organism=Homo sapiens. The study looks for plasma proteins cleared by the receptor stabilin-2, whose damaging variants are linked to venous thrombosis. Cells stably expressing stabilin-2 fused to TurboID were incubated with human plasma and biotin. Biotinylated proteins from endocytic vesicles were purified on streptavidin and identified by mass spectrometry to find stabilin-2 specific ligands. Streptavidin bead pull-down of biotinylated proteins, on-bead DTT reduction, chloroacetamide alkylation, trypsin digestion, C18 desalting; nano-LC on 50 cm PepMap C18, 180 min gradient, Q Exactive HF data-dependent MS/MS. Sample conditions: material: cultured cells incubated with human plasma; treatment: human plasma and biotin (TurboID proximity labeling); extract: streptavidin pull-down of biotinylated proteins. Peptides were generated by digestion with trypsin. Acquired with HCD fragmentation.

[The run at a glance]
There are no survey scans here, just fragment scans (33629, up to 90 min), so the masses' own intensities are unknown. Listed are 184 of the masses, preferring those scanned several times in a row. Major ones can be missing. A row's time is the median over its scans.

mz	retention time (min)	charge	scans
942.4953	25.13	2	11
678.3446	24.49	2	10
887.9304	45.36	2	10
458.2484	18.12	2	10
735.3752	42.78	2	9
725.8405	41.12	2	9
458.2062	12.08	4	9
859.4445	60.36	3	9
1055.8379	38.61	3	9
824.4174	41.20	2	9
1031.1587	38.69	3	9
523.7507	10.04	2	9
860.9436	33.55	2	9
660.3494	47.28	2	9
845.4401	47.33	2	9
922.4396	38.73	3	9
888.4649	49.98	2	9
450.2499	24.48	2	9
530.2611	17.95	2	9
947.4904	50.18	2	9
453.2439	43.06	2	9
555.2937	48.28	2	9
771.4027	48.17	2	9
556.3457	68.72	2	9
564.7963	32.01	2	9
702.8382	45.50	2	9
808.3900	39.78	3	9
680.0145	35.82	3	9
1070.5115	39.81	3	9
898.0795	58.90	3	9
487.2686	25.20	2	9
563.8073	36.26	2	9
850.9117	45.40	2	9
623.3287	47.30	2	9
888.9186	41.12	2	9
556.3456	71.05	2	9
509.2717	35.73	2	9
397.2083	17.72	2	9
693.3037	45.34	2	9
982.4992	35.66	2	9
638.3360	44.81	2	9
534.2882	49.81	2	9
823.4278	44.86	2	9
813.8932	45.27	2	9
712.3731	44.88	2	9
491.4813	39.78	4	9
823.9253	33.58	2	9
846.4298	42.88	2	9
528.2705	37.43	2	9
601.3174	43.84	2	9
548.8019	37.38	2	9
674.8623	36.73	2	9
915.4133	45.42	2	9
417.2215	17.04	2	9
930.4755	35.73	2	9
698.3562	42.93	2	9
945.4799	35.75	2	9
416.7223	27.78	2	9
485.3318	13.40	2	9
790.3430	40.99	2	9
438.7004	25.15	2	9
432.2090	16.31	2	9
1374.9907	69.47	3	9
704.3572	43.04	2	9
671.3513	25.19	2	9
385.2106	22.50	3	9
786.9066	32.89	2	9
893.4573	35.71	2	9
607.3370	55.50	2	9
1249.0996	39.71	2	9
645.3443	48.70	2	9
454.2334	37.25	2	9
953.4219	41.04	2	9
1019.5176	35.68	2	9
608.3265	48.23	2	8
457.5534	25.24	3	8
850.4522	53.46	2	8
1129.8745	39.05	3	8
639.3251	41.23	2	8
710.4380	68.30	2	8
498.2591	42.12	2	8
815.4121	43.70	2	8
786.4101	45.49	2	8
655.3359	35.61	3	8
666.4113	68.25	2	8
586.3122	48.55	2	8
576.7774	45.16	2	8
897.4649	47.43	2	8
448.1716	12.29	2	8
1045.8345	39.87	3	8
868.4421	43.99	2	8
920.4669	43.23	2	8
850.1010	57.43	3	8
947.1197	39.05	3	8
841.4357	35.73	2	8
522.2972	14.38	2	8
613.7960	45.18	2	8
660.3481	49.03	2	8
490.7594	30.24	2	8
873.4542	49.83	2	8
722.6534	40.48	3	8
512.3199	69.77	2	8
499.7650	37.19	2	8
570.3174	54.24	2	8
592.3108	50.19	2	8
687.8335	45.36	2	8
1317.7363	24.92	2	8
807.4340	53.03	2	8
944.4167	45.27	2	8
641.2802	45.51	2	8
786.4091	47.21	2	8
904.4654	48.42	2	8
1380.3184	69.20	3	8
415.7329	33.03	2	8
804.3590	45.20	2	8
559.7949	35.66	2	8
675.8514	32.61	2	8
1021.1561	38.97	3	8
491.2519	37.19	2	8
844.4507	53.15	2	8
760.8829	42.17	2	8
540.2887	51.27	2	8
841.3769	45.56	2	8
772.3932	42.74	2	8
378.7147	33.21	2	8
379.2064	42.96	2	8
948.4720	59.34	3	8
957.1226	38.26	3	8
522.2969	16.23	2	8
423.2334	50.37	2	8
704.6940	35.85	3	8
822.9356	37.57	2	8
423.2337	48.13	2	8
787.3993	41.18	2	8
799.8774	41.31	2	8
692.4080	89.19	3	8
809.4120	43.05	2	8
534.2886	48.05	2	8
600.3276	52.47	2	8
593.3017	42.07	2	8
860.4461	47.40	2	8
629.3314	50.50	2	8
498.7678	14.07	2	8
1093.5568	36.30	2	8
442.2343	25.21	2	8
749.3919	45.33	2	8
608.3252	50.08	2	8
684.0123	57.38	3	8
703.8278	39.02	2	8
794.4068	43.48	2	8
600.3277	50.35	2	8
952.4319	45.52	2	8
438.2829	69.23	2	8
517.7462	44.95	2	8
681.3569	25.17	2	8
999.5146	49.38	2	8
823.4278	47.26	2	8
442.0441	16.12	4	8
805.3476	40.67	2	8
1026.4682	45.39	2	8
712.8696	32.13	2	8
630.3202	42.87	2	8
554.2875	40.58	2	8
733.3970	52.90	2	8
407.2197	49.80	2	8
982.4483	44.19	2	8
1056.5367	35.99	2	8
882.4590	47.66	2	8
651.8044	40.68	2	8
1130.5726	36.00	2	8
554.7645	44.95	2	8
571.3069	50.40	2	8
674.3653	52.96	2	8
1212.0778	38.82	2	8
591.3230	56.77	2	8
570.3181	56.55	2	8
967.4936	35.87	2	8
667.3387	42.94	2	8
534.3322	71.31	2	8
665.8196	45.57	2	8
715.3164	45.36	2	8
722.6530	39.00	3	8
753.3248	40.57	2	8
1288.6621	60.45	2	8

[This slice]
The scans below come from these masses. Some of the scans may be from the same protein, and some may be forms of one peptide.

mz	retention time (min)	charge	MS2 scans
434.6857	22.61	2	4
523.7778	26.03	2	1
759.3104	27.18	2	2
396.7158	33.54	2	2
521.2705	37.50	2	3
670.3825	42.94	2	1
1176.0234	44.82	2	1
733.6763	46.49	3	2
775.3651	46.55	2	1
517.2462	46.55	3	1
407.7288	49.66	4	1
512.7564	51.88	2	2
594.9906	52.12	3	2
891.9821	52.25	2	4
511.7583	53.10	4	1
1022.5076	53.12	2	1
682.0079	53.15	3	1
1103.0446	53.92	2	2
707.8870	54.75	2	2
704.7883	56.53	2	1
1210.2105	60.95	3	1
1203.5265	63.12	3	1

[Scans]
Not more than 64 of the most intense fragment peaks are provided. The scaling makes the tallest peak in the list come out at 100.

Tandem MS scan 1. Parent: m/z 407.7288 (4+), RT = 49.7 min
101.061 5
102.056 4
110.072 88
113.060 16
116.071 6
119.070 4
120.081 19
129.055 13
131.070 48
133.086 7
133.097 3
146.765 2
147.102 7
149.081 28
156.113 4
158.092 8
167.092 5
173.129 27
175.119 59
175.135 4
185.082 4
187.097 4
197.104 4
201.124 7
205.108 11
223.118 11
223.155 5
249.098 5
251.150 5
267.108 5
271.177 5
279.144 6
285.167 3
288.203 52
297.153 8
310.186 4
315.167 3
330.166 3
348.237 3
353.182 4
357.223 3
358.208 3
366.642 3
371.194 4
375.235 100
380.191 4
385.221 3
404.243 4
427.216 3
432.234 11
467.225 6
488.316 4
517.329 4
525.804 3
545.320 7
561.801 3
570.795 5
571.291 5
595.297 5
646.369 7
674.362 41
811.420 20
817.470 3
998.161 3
Best candidate: GRAFLEHLTDLSIR (99%)
Source protein: Stabilin-2 (STAB2, Q8WWQ8)
Fragment annotation: 375.235 [y3] | 110.072 [imm(H)] | 175.119 [y1] | 288.203 [y2] | 674.362 [b6] | 173.129 [internal LS-CO] | 811.420 [b7] | 120.081 [imm(F)] | 432.234 [b4] | 158.092 [y1-NH3] | 545.320 [b5] | 201.124 [internal LS] | 646.369 [a6] | 467.225 [internal HLTD] | 251.150 [internal HL] | 271.177 [y2-NH3] | 249.098 [internal EH-H2O] | 223.155 [internal HL-CO] | 570.795 [b10++] | 267.108 [internal EH] | 404.243 [a4] | 197.104 [b2-NH3] | 488.316 [y4] | 380.191 [internal LEH] | 102.056 [imm(E)] | 285.167 [b3] | 358.208 [y3-NH3] | 357.223 [y3-H2O] | 330.166 [internal LTD] | 817.470 [y7]

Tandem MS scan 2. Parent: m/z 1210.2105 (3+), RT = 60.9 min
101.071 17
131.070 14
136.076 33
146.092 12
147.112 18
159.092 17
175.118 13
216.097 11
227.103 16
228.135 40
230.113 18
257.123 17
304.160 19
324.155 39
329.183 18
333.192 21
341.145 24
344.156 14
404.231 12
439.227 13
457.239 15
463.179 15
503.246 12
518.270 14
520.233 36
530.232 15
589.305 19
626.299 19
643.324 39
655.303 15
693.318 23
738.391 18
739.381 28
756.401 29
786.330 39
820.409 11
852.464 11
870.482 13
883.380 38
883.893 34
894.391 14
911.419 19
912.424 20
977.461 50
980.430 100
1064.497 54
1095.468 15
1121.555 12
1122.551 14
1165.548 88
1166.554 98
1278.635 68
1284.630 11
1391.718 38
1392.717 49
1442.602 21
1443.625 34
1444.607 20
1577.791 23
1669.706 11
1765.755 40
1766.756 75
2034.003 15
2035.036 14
Best candidate: QQPENISNPLYESTTSAPPEPSYDPFTDSEER as its M+3 isotope (90%)
Source protein: Stabilin-2 (STAB2, Q8WWQ8)
Fragment annotation: 980.430 [y8] | 1766.756 [y15 M+1] | 1765.755 [y15] | 324.155 [internal PPE] | 786.330 [y13++] | 883.380 [y7] | 520.233 [y4] | 136.076 [imm(Y)] | 341.145 [internal PEN] | 693.318 [b6-NH3] | 1442.602 [y12] | 912.424 [b8 M+1] | 911.419 [b8] | 304.160 [y2] | 257.123 [b2] | 101.071 [a1] | 1095.468 [y9] | 655.303 [internal PENISN] | 463.179 [internal PSYD] | 1122.551 [b10 M+1] | 894.391 [b8-NH3] | 175.118 [y1] | 1121.555 [b10] | 503.246 [internal PLYE] | 1284.630 [b11]

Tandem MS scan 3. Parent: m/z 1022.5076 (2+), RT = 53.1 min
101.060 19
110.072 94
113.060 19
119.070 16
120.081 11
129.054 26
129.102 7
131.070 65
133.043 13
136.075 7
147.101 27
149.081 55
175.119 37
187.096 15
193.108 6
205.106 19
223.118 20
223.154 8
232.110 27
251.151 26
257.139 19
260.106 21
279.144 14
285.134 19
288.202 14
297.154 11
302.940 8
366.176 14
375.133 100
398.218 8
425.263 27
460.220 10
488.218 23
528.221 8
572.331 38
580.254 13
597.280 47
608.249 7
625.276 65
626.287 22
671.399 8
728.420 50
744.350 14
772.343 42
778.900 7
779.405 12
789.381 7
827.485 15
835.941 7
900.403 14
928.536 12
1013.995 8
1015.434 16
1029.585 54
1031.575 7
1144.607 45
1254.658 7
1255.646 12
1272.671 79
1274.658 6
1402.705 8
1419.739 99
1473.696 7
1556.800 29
Best candidate: C(+57.02)VDLHFQDTTVGVFHLR (99%)
Source protein: Stabilin-2 (STAB2, Q8WWQ8)
Fragment annotation: 375.133 [b3] | 1419.739 [y12] | 110.072 [imm(H)] | 1272.671 [y11] | 625.276 [b5] | 1029.585 [y9] | 728.420 [y6] | 597.280 [a5] | 1144.607 [y10] | 772.343 [b6] | 572.331 [y4] | 175.119 [y1] | 1556.800 [y13] | 425.263 [y3] | 232.110 [a2] | 251.151 [internal LH] | 488.218 [b4] | 260.106 [b2] | 285.134 [internal HF] | 257.139 [internal HF-CO] | 1015.434 [b8] | 827.485 [y7] | 366.176 [internal DLH] | 288.202 [y2] | 900.403 [b7] | 744.350 [a6] | 133.043 [a1] | 928.536 [y8] | 1255.646 [y11-NH3] | 779.405 [y13++ M+1] | 120.081 [imm(F)] | 460.220 [a4] | 1013.995 [precursor-NH3++] | 1402.705 [y12-NH3] | 223.154 [internal LH-CO] | 398.218 [internal LHF] | 671.399 [y5] | 528.221 [internal HFQD] | 778.900 [y13++] | 1254.658 [y11-H2O]

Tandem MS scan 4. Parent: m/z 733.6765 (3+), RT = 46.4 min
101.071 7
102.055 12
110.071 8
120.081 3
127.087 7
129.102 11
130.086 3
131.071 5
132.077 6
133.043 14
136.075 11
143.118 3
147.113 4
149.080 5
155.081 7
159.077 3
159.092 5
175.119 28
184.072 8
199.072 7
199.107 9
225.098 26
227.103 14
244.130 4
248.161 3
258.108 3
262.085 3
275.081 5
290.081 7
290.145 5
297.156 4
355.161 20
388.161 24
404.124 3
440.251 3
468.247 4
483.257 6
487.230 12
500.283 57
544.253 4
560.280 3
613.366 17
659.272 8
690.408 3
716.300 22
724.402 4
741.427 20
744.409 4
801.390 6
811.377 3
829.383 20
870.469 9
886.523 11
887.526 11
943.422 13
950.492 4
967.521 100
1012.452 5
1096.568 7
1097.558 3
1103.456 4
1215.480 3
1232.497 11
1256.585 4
Best candidate: SHYVGDGLNC(+57.02)EPEQLPIDR (99%)
Source protein: Stabilin-2 (STAB2, Q8WWQ8)
Fragment annotation: 967.521 [y8] | 500.283 [y4] | 175.119 [y1] | 225.098 [b2] | 388.161 [b3] | 716.300 [b7] | 741.427 [y6] | 829.383 [b8] | 355.161 [internal PEQ] | 613.366 [y5] | 227.103 [internal EP] | 133.043 [imm(C(cam))] | 943.422 [b9] | 487.230 [b4] | 102.055 [imm(E)] | 136.075 [imm(Y)] | 1232.497 [b11] | 870.469 [y7] | 199.107 [internal EP-CO] | 659.272 [b6] | 110.071 [imm(H)] | 101.071 [imm(Q)] | 1096.568 [y9] | 290.081 [internal C(+57.02)E] | 801.390 [a8] | 483.257 [y4-NH3] | 275.081 [internal NC(+57.02)] | 290.145 [y2] | 544.253 [b5] | 724.402 [y6-NH3] | 468.247 [internal PEQL] | 950.492 [y8-NH3] | 1256.585 [y10] | 1103.456 [b10] | 404.124 [internal NC(+57.02)E] | 262.085 [internal C(+57.02)E-CO] | 811.377 [b8-H2O] | 258.108 [internal EQ] | 1215.480 [b11-NH3]

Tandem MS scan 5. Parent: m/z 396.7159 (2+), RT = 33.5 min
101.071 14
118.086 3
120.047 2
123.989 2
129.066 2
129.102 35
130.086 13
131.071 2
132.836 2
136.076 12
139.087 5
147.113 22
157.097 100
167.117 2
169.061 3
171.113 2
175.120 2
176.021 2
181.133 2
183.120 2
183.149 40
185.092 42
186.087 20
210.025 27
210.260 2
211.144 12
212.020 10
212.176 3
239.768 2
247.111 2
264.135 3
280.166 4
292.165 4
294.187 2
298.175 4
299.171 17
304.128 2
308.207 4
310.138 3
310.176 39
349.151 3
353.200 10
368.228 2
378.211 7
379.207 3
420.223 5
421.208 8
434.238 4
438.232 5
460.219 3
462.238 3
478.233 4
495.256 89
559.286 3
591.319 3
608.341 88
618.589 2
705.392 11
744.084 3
Best candidate: SPLGQYK (99%)
Source protein: Stabilin-2 (STAB2, Q8WWQ8)
Fragment annotation: 157.097 [a2] | 495.256 [y4] | 608.341 [y5] | 185.092 [b2] | 183.149 [internal PL-CO] | 310.176 [y2] | 129.102 [y1-H2O] | 147.113 [y1] | 186.087 [internal GQ] | 299.171 [internal LGQ] | 101.071 [imm(Q)] | 130.086 [y1-NH3] | 211.144 [internal PL] | 136.076 [imm(Y)] | 705.392 [y6] | 353.200 [y6++] | 421.208 [y3-NH3] | 420.223 [y3-H2O] | 438.232 [y3] | 280.166 [b3-H2O] | 478.233 [y4-NH3] | 292.165 [y2-H2O] | 298.175 [b3] | 349.151 [internal GQY] | 591.319 [y5-NH3] | 559.286 [internal PLGQY] | 171.113 [internal LG]

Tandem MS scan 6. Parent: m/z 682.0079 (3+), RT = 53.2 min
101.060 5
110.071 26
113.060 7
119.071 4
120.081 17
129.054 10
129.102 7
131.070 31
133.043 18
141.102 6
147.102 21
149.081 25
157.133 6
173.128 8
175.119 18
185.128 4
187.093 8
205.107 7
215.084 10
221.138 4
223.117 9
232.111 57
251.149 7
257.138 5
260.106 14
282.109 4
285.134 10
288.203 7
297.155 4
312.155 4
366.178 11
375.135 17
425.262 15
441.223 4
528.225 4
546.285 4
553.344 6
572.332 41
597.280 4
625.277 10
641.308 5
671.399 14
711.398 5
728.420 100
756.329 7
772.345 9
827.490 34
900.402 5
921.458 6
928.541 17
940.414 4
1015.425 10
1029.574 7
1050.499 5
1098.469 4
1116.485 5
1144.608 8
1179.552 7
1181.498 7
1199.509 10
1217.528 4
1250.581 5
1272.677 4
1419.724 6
Same neutral mass as scan 3, in a different charge state and at about the same time. Shared peaks include scan 3's y5, y6, y7, y8, y9, y10, y11 and y12.
Best candidate: C(+57.02)VDLHFQDTTVGVFHLR (99%)
Source protein: Stabilin-2 (STAB2, Q8WWQ8)
Fragment annotation: 728.420 [y6] | 232.111 [a2] | 572.332 [y4] | 827.490 [y7] | 110.071 [imm(H)] | 175.119 [y1] | 133.043 [a1] | 375.135 [b3] | 928.541 [y8] | 120.081 [imm(F)] | 425.262 [y3] | 671.399 [y5] | 260.106 [b2] | 366.178 [internal DLH] | 1015.425 [b8] | 285.134 [internal HF] | 1199.509 [b10-H2O] | 625.277 [b5] | 772.345 [b6] | 1144.608 [y10] | 1029.574 [y9] | 288.203 [y2] | 251.149 [internal LH] | 1419.724 [y12] | 1116.485 [b9] | 711.398 [y6-NH3] | 257.138 [internal HF-CO] | 900.402 [b7] | 1098.469 [b9-H2O] | 597.280 [a5] | 1217.528 [b10] | 1272.677 [y11] | 441.223 [internal GVFH]

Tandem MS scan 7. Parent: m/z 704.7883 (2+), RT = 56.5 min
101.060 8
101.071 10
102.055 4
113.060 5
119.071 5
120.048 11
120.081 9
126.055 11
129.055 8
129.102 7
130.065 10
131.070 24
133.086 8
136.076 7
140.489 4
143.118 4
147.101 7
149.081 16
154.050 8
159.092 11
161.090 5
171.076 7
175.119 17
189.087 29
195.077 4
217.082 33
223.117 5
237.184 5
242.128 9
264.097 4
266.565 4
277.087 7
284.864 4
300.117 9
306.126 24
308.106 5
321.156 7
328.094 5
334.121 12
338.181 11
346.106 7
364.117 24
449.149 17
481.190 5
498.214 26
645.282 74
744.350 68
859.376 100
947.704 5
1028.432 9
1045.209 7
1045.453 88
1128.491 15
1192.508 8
Best candidate: SEM(+15.99)WDVFC(+57.02)YR (99%)
Source protein: Stabilin-2 (STAB2, Q8WWQ8)
Fragment annotation: 859.376 [y6] | 1045.453 [y7] | 645.282 [y4] | 744.350 [y5] | 217.082 [b2] | 189.087 [a2] | 498.214 [y3] | 364.117 [b3] | 306.126 [internal M(+15.99)W-CO] | 175.119 [y1] | 449.149 [internal M(+15.99)WD] | 1128.491 [y8-CH4SO] | 334.121 [internal M(+15.99)W] | 338.181 [y2] | 159.092 [imm(W)] | 300.117 [b3-CH4SO] | 1028.432 [y7-NH3] | 120.081 [imm(F)] | 277.087 [internal EM(+15.99)] | 136.076 [imm(Y)] | 346.106 [b3-H2O] | 321.156 [y2-NH3] | 308.106 [internal FC(+57.02)] | 481.190 [y3-NH3] | 102.055 [imm(E)]

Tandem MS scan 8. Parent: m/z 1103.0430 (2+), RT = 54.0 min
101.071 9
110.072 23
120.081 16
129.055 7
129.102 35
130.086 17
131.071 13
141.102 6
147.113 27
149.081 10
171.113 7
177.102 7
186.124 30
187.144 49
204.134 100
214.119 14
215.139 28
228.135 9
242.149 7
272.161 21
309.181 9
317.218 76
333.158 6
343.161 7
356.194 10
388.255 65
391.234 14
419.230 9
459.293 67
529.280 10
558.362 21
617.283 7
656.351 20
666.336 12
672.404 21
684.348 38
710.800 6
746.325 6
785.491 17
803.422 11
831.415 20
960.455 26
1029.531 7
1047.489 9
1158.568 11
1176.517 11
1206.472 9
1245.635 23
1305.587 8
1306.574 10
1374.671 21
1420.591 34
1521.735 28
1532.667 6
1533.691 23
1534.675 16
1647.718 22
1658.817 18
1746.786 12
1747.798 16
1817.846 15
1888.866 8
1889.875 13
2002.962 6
Best candidate: TIGFQHFESEEDINVAALGK (99%)
Source protein: Stabilin-2 (STAB2, Q8WWQ8)
Fragment annotation: 204.134 [y2] | 317.218 [y3] | 459.293 [y5] | 388.255 [y4] | 187.144 [a2] | 684.348 [b6] | 129.102 [y1-H2O] | 1420.591 [b12] | 186.124 [y2-H2O] | 1521.735 [y14] | 215.139 [b2] | 147.113 [y1] | 960.455 [b8] | 110.072 [imm(H)] | 1245.635 [y12] | 1533.691 [b13] | 1647.718 [b14] | 672.404 [y7] | 1374.671 [y13] | 558.362 [y6] | 272.161 [b3] | 831.415 [b7] | 656.351 [a6] | 1658.817 [y15] | 785.491 [y8] | 130.086 [y1-NH3] | 120.081 [imm(F)] | 1747.798 [b15 M+1] | 1817.846 [b16] | 214.119 [internal NV] | 391.234 [a4] | 1889.875 [b17 M+1] | 1746.786 [b15] | 666.336 [b6-H2O] | 803.422 [a7] | 1176.517 [b10] | 356.194 [internal NVAA] | 529.280 [b5-H2O] | 419.230 [b4] | 1047.489 [b9] | 228.135 [internal IN] | 101.071 [imm(Q)] | 1305.587 [b11] | 1888.866 [b17] | 242.149 [internal VAA] | 171.113 [internal IG] | 343.161 [internal DIN] | 333.158 [internal GFQ] | 710.800 [b12++]

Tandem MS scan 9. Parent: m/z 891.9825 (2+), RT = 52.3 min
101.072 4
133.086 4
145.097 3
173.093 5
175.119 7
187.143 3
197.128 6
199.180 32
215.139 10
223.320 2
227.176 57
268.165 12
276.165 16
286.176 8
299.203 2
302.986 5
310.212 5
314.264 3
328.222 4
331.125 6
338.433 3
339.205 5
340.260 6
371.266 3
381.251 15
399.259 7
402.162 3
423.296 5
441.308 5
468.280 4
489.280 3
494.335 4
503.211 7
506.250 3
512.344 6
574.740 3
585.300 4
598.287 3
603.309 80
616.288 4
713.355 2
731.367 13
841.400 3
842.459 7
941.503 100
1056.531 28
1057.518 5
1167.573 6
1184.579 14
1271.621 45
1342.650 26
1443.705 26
Best candidate: LLITASQDPLQPTETR (99%)
Source protein: Stabilin-2 (STAB2, Q8WWQ8)
Fragment annotation: 941.503 [y8] | 603.309 [y5] | 227.176 [b2] | 1271.621 [y11] | 199.180 [a2] | 1056.531 [y9] | 1443.705 [y13] | 1342.650 [y12] | 276.165 [y2] | 1184.579 [y10] | 731.367 [y6] | 268.165 [internal ITA-H2O] | 215.139 [internal IT] | 286.176 [internal ITA] | 399.259 [internal LITA] | 175.119 [y1] | 842.459 [b8] | 512.344 [b5] | 331.125 [internal SQD] | 1167.573 [y10-NH3] | 197.128 [internal IT-H2O] | 340.260 [b3] | 310.212 [internal LIT-H2O] | 339.205 [internal PLQ] | 423.296 [b4-H2O] | 173.093 [internal TA] | 441.308 [b4] | 494.335 [b5-H2O] | 328.222 [internal LIT] | 101.072 [imm(Q)] | 585.300 [y5-H2O] | 145.097 [internal TA-CO] | 402.162 [internal ASQD] | 506.250 [y4] | 187.143 [internal IT-CO] | 713.355 [y6-H2O]

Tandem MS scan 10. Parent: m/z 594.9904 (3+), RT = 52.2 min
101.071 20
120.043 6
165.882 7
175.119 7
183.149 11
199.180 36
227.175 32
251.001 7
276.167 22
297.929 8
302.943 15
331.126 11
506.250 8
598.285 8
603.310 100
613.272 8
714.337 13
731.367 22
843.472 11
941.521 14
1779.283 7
The same neutral mass as scan 9, in a different charge state and at about the same time. Recurring here: scan 9's b2, y1, y2, y5 and y6.
Best candidate: LLITASQDPLQPTETR (90%)
Source protein: Stabilin-2 (STAB2, Q8WWQ8)
Fragment annotation: 603.310 [y5] | 199.180 [a2] | 227.175 [b2] | 731.367 [y6] | 276.167 [y2] | 101.071 [imm(Q)] | 714.337 [y6-NH3] | 331.126 [internal SQD] | 175.119 [y1]

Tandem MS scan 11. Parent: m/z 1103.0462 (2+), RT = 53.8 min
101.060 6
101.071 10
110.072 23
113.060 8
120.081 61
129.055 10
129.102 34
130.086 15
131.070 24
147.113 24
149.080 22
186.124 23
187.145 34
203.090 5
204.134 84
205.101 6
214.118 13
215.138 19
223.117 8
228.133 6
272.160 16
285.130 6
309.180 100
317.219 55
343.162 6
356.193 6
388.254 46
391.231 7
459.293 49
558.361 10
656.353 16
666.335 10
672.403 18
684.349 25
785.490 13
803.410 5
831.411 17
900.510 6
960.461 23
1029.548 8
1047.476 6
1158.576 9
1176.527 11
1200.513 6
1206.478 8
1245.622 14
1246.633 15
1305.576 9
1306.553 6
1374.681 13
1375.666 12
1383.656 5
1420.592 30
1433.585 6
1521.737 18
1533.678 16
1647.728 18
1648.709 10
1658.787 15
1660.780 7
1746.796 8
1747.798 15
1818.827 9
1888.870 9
Same precursor as scan 8 and at about the same time. The peaks in common include that scan's y5, y6, y7, y8, y12, y13, y14 and y15.
Best candidate: TIGFQHFESEEDINVAALGK (99%)
Source protein: Stabilin-2 (STAB2, Q8WWQ8)
Fragment annotation: 204.134 [y2] | 120.081 [imm(F)] | 317.219 [y3] | 459.293 [y5] | 388.254 [y4] | 129.102 [y1-H2O] | 187.145 [a2] | 1420.592 [b12] | 684.349 [b6] | 147.113 [y1] | 186.124 [y2-H2O] | 110.072 [imm(H)] | 960.461 [b8] | 215.138 [b2] | 1521.737 [y14] | 1647.728 [b14] | 672.403 [y7] | 831.411 [b7] | 656.353 [a6] | 1533.678 [b13] | 272.160 [b3] | 130.086 [y1-NH3] | 1658.787 [y15] | 1747.798 [b15 M+1] | 1246.633 [y12 M+1] | 1245.622 [y12] | 1374.681 [y13] | 214.118 [internal NV] | 785.490 [y8] | 1176.527 [b10] | 558.361 [y6] | 101.071 [imm(Q)] | 666.335 [b6-H2O] | 1305.576 [b11] | 1888.870 [b17] | 1029.548 [y10] | 1746.796 [b15] | 343.162 [internal DIN] | 900.510 [y9] | 356.193 [internal NVAA] | 1047.476 [b9] | 228.133 [internal IN]

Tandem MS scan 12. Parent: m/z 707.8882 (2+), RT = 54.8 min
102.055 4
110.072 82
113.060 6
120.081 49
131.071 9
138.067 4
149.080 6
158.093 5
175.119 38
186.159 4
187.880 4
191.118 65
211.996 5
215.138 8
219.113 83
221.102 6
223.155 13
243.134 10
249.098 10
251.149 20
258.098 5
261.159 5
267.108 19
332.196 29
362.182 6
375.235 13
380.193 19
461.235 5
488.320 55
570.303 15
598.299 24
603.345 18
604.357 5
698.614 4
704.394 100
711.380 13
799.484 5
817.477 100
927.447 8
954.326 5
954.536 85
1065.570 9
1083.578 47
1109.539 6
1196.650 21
Compared with scan 1, the neutral mass is about 213.12 Da lighter. Recurring here: scan 1's y1, y3, y4 and y7. Moved by the same mass: scan 1's b4 to 219.113 (b2 here), b5 to 332.196 (b3 here), b6 to 461.235 (b4 here), b7 to 598.299 (b5 here).
Best candidate: AFLEHLTDLSIR (99%)
Source protein: Stabilin-2 (STAB2, Q8WWQ8)
Fragment annotation: 817.477 [y7] | 704.394 [y6] | 954.536 [y8] | 219.113 [b2] | 110.072 [imm(H)] | 191.118 [a2] | 488.320 [y4] | 120.081 [imm(F)] | 1083.578 [y9] | 175.119 [y1] | 332.196 [b3] | 598.299 [b5] | 251.149 [internal HL] | 380.193 [internal LEH] | 267.108 [internal EH] | 603.345 [y5] | 570.303 [a5] | 711.380 [b6] | 223.155 [internal HL-CO] | 375.235 [y3] | 243.134 [internal LE] | 249.098 [internal EH-H2O] | 1065.570 [y9-H2O] | 215.138 [internal LT] | 362.182 [internal LEH-H2O] | 261.159 [internal FL] | 461.235 [b4] | 158.093 [y1-NH3] | 102.055 [imm(E)]

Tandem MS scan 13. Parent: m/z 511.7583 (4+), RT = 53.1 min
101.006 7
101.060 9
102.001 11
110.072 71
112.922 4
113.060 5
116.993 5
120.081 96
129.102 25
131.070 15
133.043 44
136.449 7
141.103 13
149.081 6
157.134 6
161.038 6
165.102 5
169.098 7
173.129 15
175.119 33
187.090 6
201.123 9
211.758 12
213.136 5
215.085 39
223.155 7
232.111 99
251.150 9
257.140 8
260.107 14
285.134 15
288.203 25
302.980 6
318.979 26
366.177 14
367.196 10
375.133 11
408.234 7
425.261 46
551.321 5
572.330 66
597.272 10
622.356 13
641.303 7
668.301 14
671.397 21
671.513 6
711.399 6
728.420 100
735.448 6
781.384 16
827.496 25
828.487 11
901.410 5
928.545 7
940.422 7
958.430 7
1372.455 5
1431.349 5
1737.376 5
The same neutral mass as scan 6, at another charge and at about the same time. Recurring here: scan 6's y1, y2, y3, y4, y5, y6, y7 and y8.
Best candidate: C(+57.02)VDLHFQDTTVGVFHLR (99%)
Source protein: Stabilin-2 (STAB2, Q8WWQ8)
Fragment annotation: 728.420 [y6] | 232.111 [a2] | 120.081 [imm(F)] | 110.072 [imm(H)] | 572.330 [y4] | 425.261 [y3] | 133.043 [a1] | 175.119 [y1] | 827.496 [y7] | 288.203 [y2] | 671.397 [y5] | 173.129 [internal TV-CO] | 285.134 [internal HF] | 260.107 [b2] | 366.177 [internal DLH] | 375.133 [b3] | 251.150 [internal LH] | 201.123 [internal TV] | 257.140 [internal HF-CO] | 408.234 [y3-NH3] | 223.155 [internal LH-CO] | 928.545 [y8] | 711.399 [y6-NH3] | 213.136 [y3++]

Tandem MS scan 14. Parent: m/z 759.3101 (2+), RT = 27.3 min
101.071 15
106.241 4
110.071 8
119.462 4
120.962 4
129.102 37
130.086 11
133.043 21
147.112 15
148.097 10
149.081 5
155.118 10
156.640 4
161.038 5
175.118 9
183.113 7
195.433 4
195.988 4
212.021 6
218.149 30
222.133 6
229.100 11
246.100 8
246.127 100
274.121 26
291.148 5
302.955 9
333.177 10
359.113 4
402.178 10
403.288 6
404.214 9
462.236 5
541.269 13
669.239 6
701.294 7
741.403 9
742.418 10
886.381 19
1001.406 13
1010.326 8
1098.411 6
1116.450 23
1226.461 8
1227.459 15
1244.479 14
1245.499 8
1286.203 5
Best candidate: C(+57.02)LQDN(+0.98)GQC(+57.02)HADAK (99%)
Source protein: Stabilin-2 (STAB2, Q8WWQ8)
Fragment annotation: 246.127 [a2] | 129.102 [y1-H2O] | 218.149 [y2] | 274.121 [b2] | 1116.450 [y10] | 133.043 [a1] | 886.381 [y8] | 1227.459 [y11-NH3] | 101.071 [imm(Q)] | 147.112 [y1] | 1244.479 [y11] | 541.269 [y5] | 1001.406 [y9] | 130.086 [y1-NH3] | 333.177 [y3] | 402.178 [b3] | 404.214 [y4] | 1226.461 [y11-H2O] | 110.071 [imm(H)] | 701.294 [y6] | 1098.411 [y10-H2O]

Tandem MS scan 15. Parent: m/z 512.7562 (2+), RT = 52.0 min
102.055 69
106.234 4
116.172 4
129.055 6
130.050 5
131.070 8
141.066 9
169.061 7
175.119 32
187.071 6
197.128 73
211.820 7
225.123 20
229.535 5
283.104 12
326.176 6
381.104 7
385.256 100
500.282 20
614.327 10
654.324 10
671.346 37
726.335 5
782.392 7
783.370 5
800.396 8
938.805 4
Best candidate: (-17.03)-QLEGNDPLR (99%)
Source protein: Stabilin-2 (STAB2, Q8WWQ8)
Fragment annotation: 385.256 [y3] | 197.128 [a2] | 102.055 [imm(E)] | 671.346 [y6] | 175.119 [y1] | 500.282 [y4] | 225.123 [b2] | 614.327 [y5] | 654.324 [y6-NH3] | 800.396 [y7] | 169.061 [internal EG-H2O] | 187.071 [internal EG] | 326.176 [a3] | 783.370 [y7-NH3]

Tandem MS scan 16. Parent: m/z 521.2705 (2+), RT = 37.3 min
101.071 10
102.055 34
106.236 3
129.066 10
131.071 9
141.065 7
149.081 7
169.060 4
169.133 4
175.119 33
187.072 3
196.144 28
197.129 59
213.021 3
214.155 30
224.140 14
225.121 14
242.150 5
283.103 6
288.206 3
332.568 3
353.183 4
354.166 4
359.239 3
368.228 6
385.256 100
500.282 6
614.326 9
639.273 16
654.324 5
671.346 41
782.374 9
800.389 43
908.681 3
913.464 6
Compared with scan 15, the neutral mass is about 17.03 Da heavier. Recurring here: scan 15's y1, y3, y4, y5, y6 and y7. Shifted by that mass: scan 15's b2 to 242.150.
Best candidate: QLEGNDPLR (99%)
Source protein: Stabilin-2 (STAB2, Q8WWQ8)
Fragment annotation: 385.256 [y3] | 800.389 [y7] | 671.346 [y6] | 102.055 [imm(E)] | 175.119 [y1] | 214.155 [a2] | 639.273 [b6-H2O] | 224.140 [b2-H2O] | 225.121 [b2-NH3] | 101.071 [a1] | 782.374 [y7-H2O] | 614.326 [y5] | 368.228 [y3-NH3] | 500.282 [y4] | 242.150 [b2] | 654.324 [y6-NH3] | 354.166 [b3-NH3] | 353.183 [b3-H2O] | 169.060 [internal EG-H2O] | 187.072 [internal EG] | 288.206 [y2]

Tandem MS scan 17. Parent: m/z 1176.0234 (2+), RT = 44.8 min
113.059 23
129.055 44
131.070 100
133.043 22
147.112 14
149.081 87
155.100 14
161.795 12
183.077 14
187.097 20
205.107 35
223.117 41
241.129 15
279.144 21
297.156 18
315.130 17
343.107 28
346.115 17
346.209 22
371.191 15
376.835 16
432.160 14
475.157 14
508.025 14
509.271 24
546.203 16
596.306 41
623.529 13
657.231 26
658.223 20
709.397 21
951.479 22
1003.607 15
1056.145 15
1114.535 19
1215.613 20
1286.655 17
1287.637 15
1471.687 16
Best candidate: EAC(+57.02)ANEAATM(+15.99)ATYNQLSYAQK (99%)
Source protein: Stabilin-2 (STAB2, Q8WWQ8)
Fragment annotation: 596.306 [y5] | 343.107 [b3-H2O] | 657.231 [b6-H2O] | 509.271 [y4] | 951.479 [y8] | 133.043 [imm(C(cam))] | 346.209 [y3] | 709.397 [y6] | 658.223 [b6-NH3] | 1215.613 [y10] | 1114.535 [y9] | 1286.655 [y11] | 315.130 [internal ANE] | 546.203 [b5] | 432.160 [b4] | 183.077 [b2-H2O] | 147.112 [y1]

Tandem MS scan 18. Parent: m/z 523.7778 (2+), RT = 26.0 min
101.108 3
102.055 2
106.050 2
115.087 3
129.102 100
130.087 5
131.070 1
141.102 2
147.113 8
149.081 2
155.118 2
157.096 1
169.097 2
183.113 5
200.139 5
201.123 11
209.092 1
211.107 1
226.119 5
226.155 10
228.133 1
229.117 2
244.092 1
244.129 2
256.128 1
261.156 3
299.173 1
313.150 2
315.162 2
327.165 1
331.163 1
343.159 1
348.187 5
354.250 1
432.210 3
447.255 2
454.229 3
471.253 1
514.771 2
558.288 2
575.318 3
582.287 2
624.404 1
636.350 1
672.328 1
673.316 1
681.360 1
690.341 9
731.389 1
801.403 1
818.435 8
Best candidate: EVKDQVSNK (99%)
Source protein: Biotin--protein ligase (HLCS, P50747)
Fragment annotation: 129.102 [y1-H2O] | 201.123 [a2] | 690.341 [y6] | 147.113 [y1] | 818.435 [y7] | 130.087 [y1-NH3] | 348.187 [y3] | 454.229 [b4-H2O] | 261.156 [y2] | 101.108 [imm(K)] | 575.318 [y5] | 244.129 [y2-NH3] | 582.287 [b5-H2O] | 447.255 [y4] | 102.055 [a1] | 558.288 [y5-NH3] | 514.771 [precursor-H2O++] | 229.117 [b2] | 471.253 [internal VKDQ] | 211.107 [b2-H2O] | 681.360 [b6-H2O] | 801.403 [y7-NH3] | 331.163 [y3-NH3] | 672.328 [y6-H2O] | 673.316 [y6-NH3] | 343.159 [internal DQV]

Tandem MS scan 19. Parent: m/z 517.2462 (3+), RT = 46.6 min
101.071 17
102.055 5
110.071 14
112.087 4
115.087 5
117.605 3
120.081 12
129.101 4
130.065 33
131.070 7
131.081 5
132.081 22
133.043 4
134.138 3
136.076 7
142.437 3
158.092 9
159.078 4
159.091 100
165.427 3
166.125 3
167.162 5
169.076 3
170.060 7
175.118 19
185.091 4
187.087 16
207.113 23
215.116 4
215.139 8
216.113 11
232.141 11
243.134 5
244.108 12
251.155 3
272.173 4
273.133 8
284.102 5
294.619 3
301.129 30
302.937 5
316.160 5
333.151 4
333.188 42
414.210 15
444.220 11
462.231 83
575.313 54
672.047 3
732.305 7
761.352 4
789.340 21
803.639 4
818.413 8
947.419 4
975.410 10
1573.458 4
Best candidate: YHLC(+57.02)SAGWLETGR (99%)
Source protein: Stabilin-2 (STAB2, Q8WWQ8)
Fragment annotation: 159.091 [imm(W)] | 462.231 [y4] | 575.313 [y5] | 333.188 [y3] | 301.129 [b2] | 789.340 [b7] | 175.118 [y1] | 414.210 [b3] | 110.071 [imm(H)] | 244.108 [internal GW] | 232.141 [y2] | 444.220 [y4-H2O] | 216.113 [internal GW-CO] | 975.410 [b8] | 158.092 [y1-NH3] | 818.413 [y7] | 215.139 [internal LE-CO] | 273.133 [a2] | 732.305 [b6] | 136.076 [imm(Y)] | 243.134 [internal LE] | 102.055 [imm(E)] | 316.160 [y3-NH3] | 215.116 [y2-NH3] | 112.087 [imm(R-NH3)] | 133.043 [imm(C(cam))] | 947.419 [a8]

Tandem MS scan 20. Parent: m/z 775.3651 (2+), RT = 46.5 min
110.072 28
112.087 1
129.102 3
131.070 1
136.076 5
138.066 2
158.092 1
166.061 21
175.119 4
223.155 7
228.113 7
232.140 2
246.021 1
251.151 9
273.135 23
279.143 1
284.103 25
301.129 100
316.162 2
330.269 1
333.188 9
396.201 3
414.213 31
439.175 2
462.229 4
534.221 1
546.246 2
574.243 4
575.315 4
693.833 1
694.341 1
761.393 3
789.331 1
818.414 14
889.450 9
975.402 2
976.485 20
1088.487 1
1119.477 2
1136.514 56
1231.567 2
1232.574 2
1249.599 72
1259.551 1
The same neutral mass as scan 19, at another charge and at about the same time. The peaks in common include that scan's b3, b7, y1, y2, y3, y4, y5 and y7.
Best candidate: YHLC(+57.02)SAGWLETGR (99%)
Source protein: Stabilin-2 (STAB2, Q8WWQ8)
Fragment annotation: 301.129 [b2] | 1249.599 [y11] | 1136.514 [y10] | 414.213 [b3] | 110.072 [imm(H)] | 273.135 [a2] | 976.485 [y9] | 818.414 [y7] | 333.188 [y3] | 889.450 [y8] | 251.151 [internal HL] | 223.155 [internal HL-CO] | 136.076 [imm(Y)] | 462.229 [y4] | 175.119 [y1] | 575.315 [y5] | 574.243 [b4] | 761.393 [y6] | 396.201 [b3-H2O] | 1119.477 [y10-NH3] | 232.140 [y2] | 1232.574 [y11-NH3] | 316.162 [y3-NH3] | 546.246 [a4] | 158.092 [y1-NH3] | 1088.487 [b9] | 112.087 [imm(R-NH3)] | 693.833 [y12++] | 789.331 [b7]

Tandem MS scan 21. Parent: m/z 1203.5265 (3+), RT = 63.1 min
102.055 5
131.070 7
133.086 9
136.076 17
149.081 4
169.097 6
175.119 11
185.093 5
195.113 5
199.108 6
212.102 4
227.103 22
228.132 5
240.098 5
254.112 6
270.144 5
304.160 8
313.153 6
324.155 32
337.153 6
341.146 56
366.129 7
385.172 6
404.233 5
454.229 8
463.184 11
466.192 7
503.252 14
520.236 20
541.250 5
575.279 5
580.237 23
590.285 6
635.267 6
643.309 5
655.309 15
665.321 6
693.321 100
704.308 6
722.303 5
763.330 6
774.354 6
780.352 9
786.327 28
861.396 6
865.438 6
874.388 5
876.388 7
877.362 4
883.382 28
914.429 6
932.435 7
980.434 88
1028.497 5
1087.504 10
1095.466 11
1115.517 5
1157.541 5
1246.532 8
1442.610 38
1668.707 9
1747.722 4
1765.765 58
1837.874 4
Best candidate: (-17.03)-QQPENISNPLYESTTSAPPEPSYDPFTDSEER (99%)
Source protein: Stabilin-2 (STAB2, Q8WWQ8)
Fragment annotation: 693.321 [b6] | 980.434 [y8] | 1765.765 [y15] | 341.146 [internal PEN] | 1442.610 [y12] | 324.155 [internal PPE] | 883.382 [y7] | 786.327 [y13++] | 580.237 [b5] | 227.103 [internal PE] | 520.236 [y4] | 136.076 [imm(Y)] | 655.309 [internal PENISN] | 503.252 [internal PLYE] | 1095.466 [y9] | 463.184 [internal PSYD] | 175.119 [y1] | 1087.504 [b10-NH3] | 780.352 [b7] | 1668.707 [y14] | 304.160 [y2] | 454.229 [internal PENI] | 366.129 [internal SYD] | 876.388 [b8-H2O] | 466.192 [b4] | 590.285 [internal PLYES] | 337.153 [b3] | 199.108 [internal PE-CO] | 763.330 [b7-NH3] | 169.097 [internal AP] | 635.267 [y5] | 185.093 [internal PS] | 874.388 [y15-H2O++] | 195.113 [internal PP] | 102.055 [imm(E)] | 240.098 [b2] | 877.362 [b8-NH3] | 212.102 [a2]

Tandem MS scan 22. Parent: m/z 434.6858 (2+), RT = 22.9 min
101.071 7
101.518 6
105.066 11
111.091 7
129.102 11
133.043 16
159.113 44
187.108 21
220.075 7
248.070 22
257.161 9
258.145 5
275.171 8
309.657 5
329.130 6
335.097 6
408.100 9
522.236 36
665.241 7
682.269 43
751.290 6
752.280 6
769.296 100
Best candidate: VSC(+57.02)SC(+57.02)QK (99%)
Source protein: Stabilin-2 (STAB2, Q8WWQ8)
Fragment annotation: 769.296 [y6] | 159.113 [a2] | 682.269 [y5] | 522.236 [y4] | 248.070 [internal SC(+57.02)] | 187.108 [b2] | 133.043 [imm(C(cam))] | 129.102 [y1-H2O] | 408.100 [internal C(+57.02)SC(+57.02)] | 257.161 [y2-H2O] | 275.171 [y2] | 220.075 [internal SC(+57.02)-CO] | 101.071 [imm(Q)] | 665.241 [y5-NH3] | 751.290 [y6-H2O] | 752.280 [y6-NH3] | 329.130 [b3-H2O] | 258.145 [y2-NH3]

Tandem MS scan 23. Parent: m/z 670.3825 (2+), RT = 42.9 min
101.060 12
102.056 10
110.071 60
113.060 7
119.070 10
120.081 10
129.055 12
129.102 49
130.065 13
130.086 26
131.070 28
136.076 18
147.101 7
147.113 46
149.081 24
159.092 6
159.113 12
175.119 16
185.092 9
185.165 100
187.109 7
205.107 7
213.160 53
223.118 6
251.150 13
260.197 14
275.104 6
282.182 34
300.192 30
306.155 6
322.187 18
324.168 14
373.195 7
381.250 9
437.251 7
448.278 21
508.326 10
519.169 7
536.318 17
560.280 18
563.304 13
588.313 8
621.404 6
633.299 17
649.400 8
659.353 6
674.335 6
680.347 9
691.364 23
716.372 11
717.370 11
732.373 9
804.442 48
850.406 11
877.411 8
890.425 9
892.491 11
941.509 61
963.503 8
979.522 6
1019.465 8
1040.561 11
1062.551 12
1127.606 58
Best candidate: IVSVHLQDSTLK (99%)
Source protein: Biotin--protein ligase (HLCS, P50747)
Fragment annotation: 185.165 [a2] | 941.509 [y8] | 110.071 [imm(H)] | 1127.606 [y10] | 213.160 [b2] | 129.102 [y1-H2O] | 804.442 [y7] | 147.113 [y1] | 282.182 [b3-H2O] | 300.192 [b3] | 130.086 [y1-NH3] | 691.364 [y6] | 448.278 [y4] | 536.318 [b5] | 324.168 [internal SVH] | 260.197 [y2] | 251.150 [internal HL] | 563.304 [y5] | 159.113 [internal VS-CO] | 1062.551 [b10-H2O] | 892.491 [b8] | 508.326 [a5] | 381.250 [b4-H2O] | 649.400 [b6] | 437.251 [internal SVHL] | 187.109 [internal VS] | 979.522 [b9] | 674.335 [y6-NH3] | 621.404 [a6] | 306.155 [internal SVH-H2O]

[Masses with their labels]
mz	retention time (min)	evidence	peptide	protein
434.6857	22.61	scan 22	VSC(+57.02)SC(+57.02)QK	STAB2
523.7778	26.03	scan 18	EVKDQVSNK	HLCS
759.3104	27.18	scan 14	C(+57.02)LQDN(+0.98)GQC(+57.02)HADAK	STAB2
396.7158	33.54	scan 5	SPLGQYK	STAB2
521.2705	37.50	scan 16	QLEGNDPLR	STAB2
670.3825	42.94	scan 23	IVSVHLQDSTLK	HLCS
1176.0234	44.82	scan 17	EAC(+57.02)ANEAATM(+15.99)ATYNQLSYAQK	STAB2
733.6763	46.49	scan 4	SHYVGDGLNC(+57.02)EPEQLPIDR	STAB2
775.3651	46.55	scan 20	YHLC(+57.02)SAGWLETGR	STAB2
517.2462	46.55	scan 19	YHLC(+57.02)SAGWLETGR	STAB2
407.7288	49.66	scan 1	GRAFLEHLTDLSIR	STAB2
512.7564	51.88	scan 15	(-17.03)-QLEGNDPLR	STAB2
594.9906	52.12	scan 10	LLITASQDPLQPTETR	STAB2
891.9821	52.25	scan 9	LLITASQDPLQPTETR	STAB2
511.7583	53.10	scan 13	C(+57.02)VDLHFQDTTVGVFHLR	STAB2
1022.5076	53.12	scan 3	C(+57.02)VDLHFQDTTVGVFHLR	STAB2
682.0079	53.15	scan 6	C(+57.02)VDLHFQDTTVGVFHLR	STAB2
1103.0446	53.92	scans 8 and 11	TIGFQHFESEEDINVAALGK	STAB2
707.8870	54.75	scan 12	AFLEHLTDLSIR	STAB2
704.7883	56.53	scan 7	SEM(+15.99)WDVFC(+57.02)YR	STAB2
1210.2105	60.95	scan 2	QQPENISNPLYESTTSAPPEPSYDPFTDSEER as its M+3 isotope	STAB2
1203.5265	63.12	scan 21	(-17.03)-QQPENISNPLYESTTSAPPEPSYDPFTDSEER	STAB2

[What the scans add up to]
- Scans 1, 2, 3, 4, 5, 6, 7, 8, 9, 10, 11, 12, 13, 14, 15, 16, 17, 19, 20, 21 and 22: 14 peptides of Stabilin-2 (STAB2, Q8WWQ8). These scans cover residues 2106-2112, 2155-2210, 2218-2238, 2241-2253, 2282-2291, 2341-2354, 2405-2420 and 2489-2549 of its 2551 residues.
- Scans 18 and 23: 2 peptides of Biotin--protein ligase (HLCS, P50747). These scans cover residues 16-36 of its 726 residues.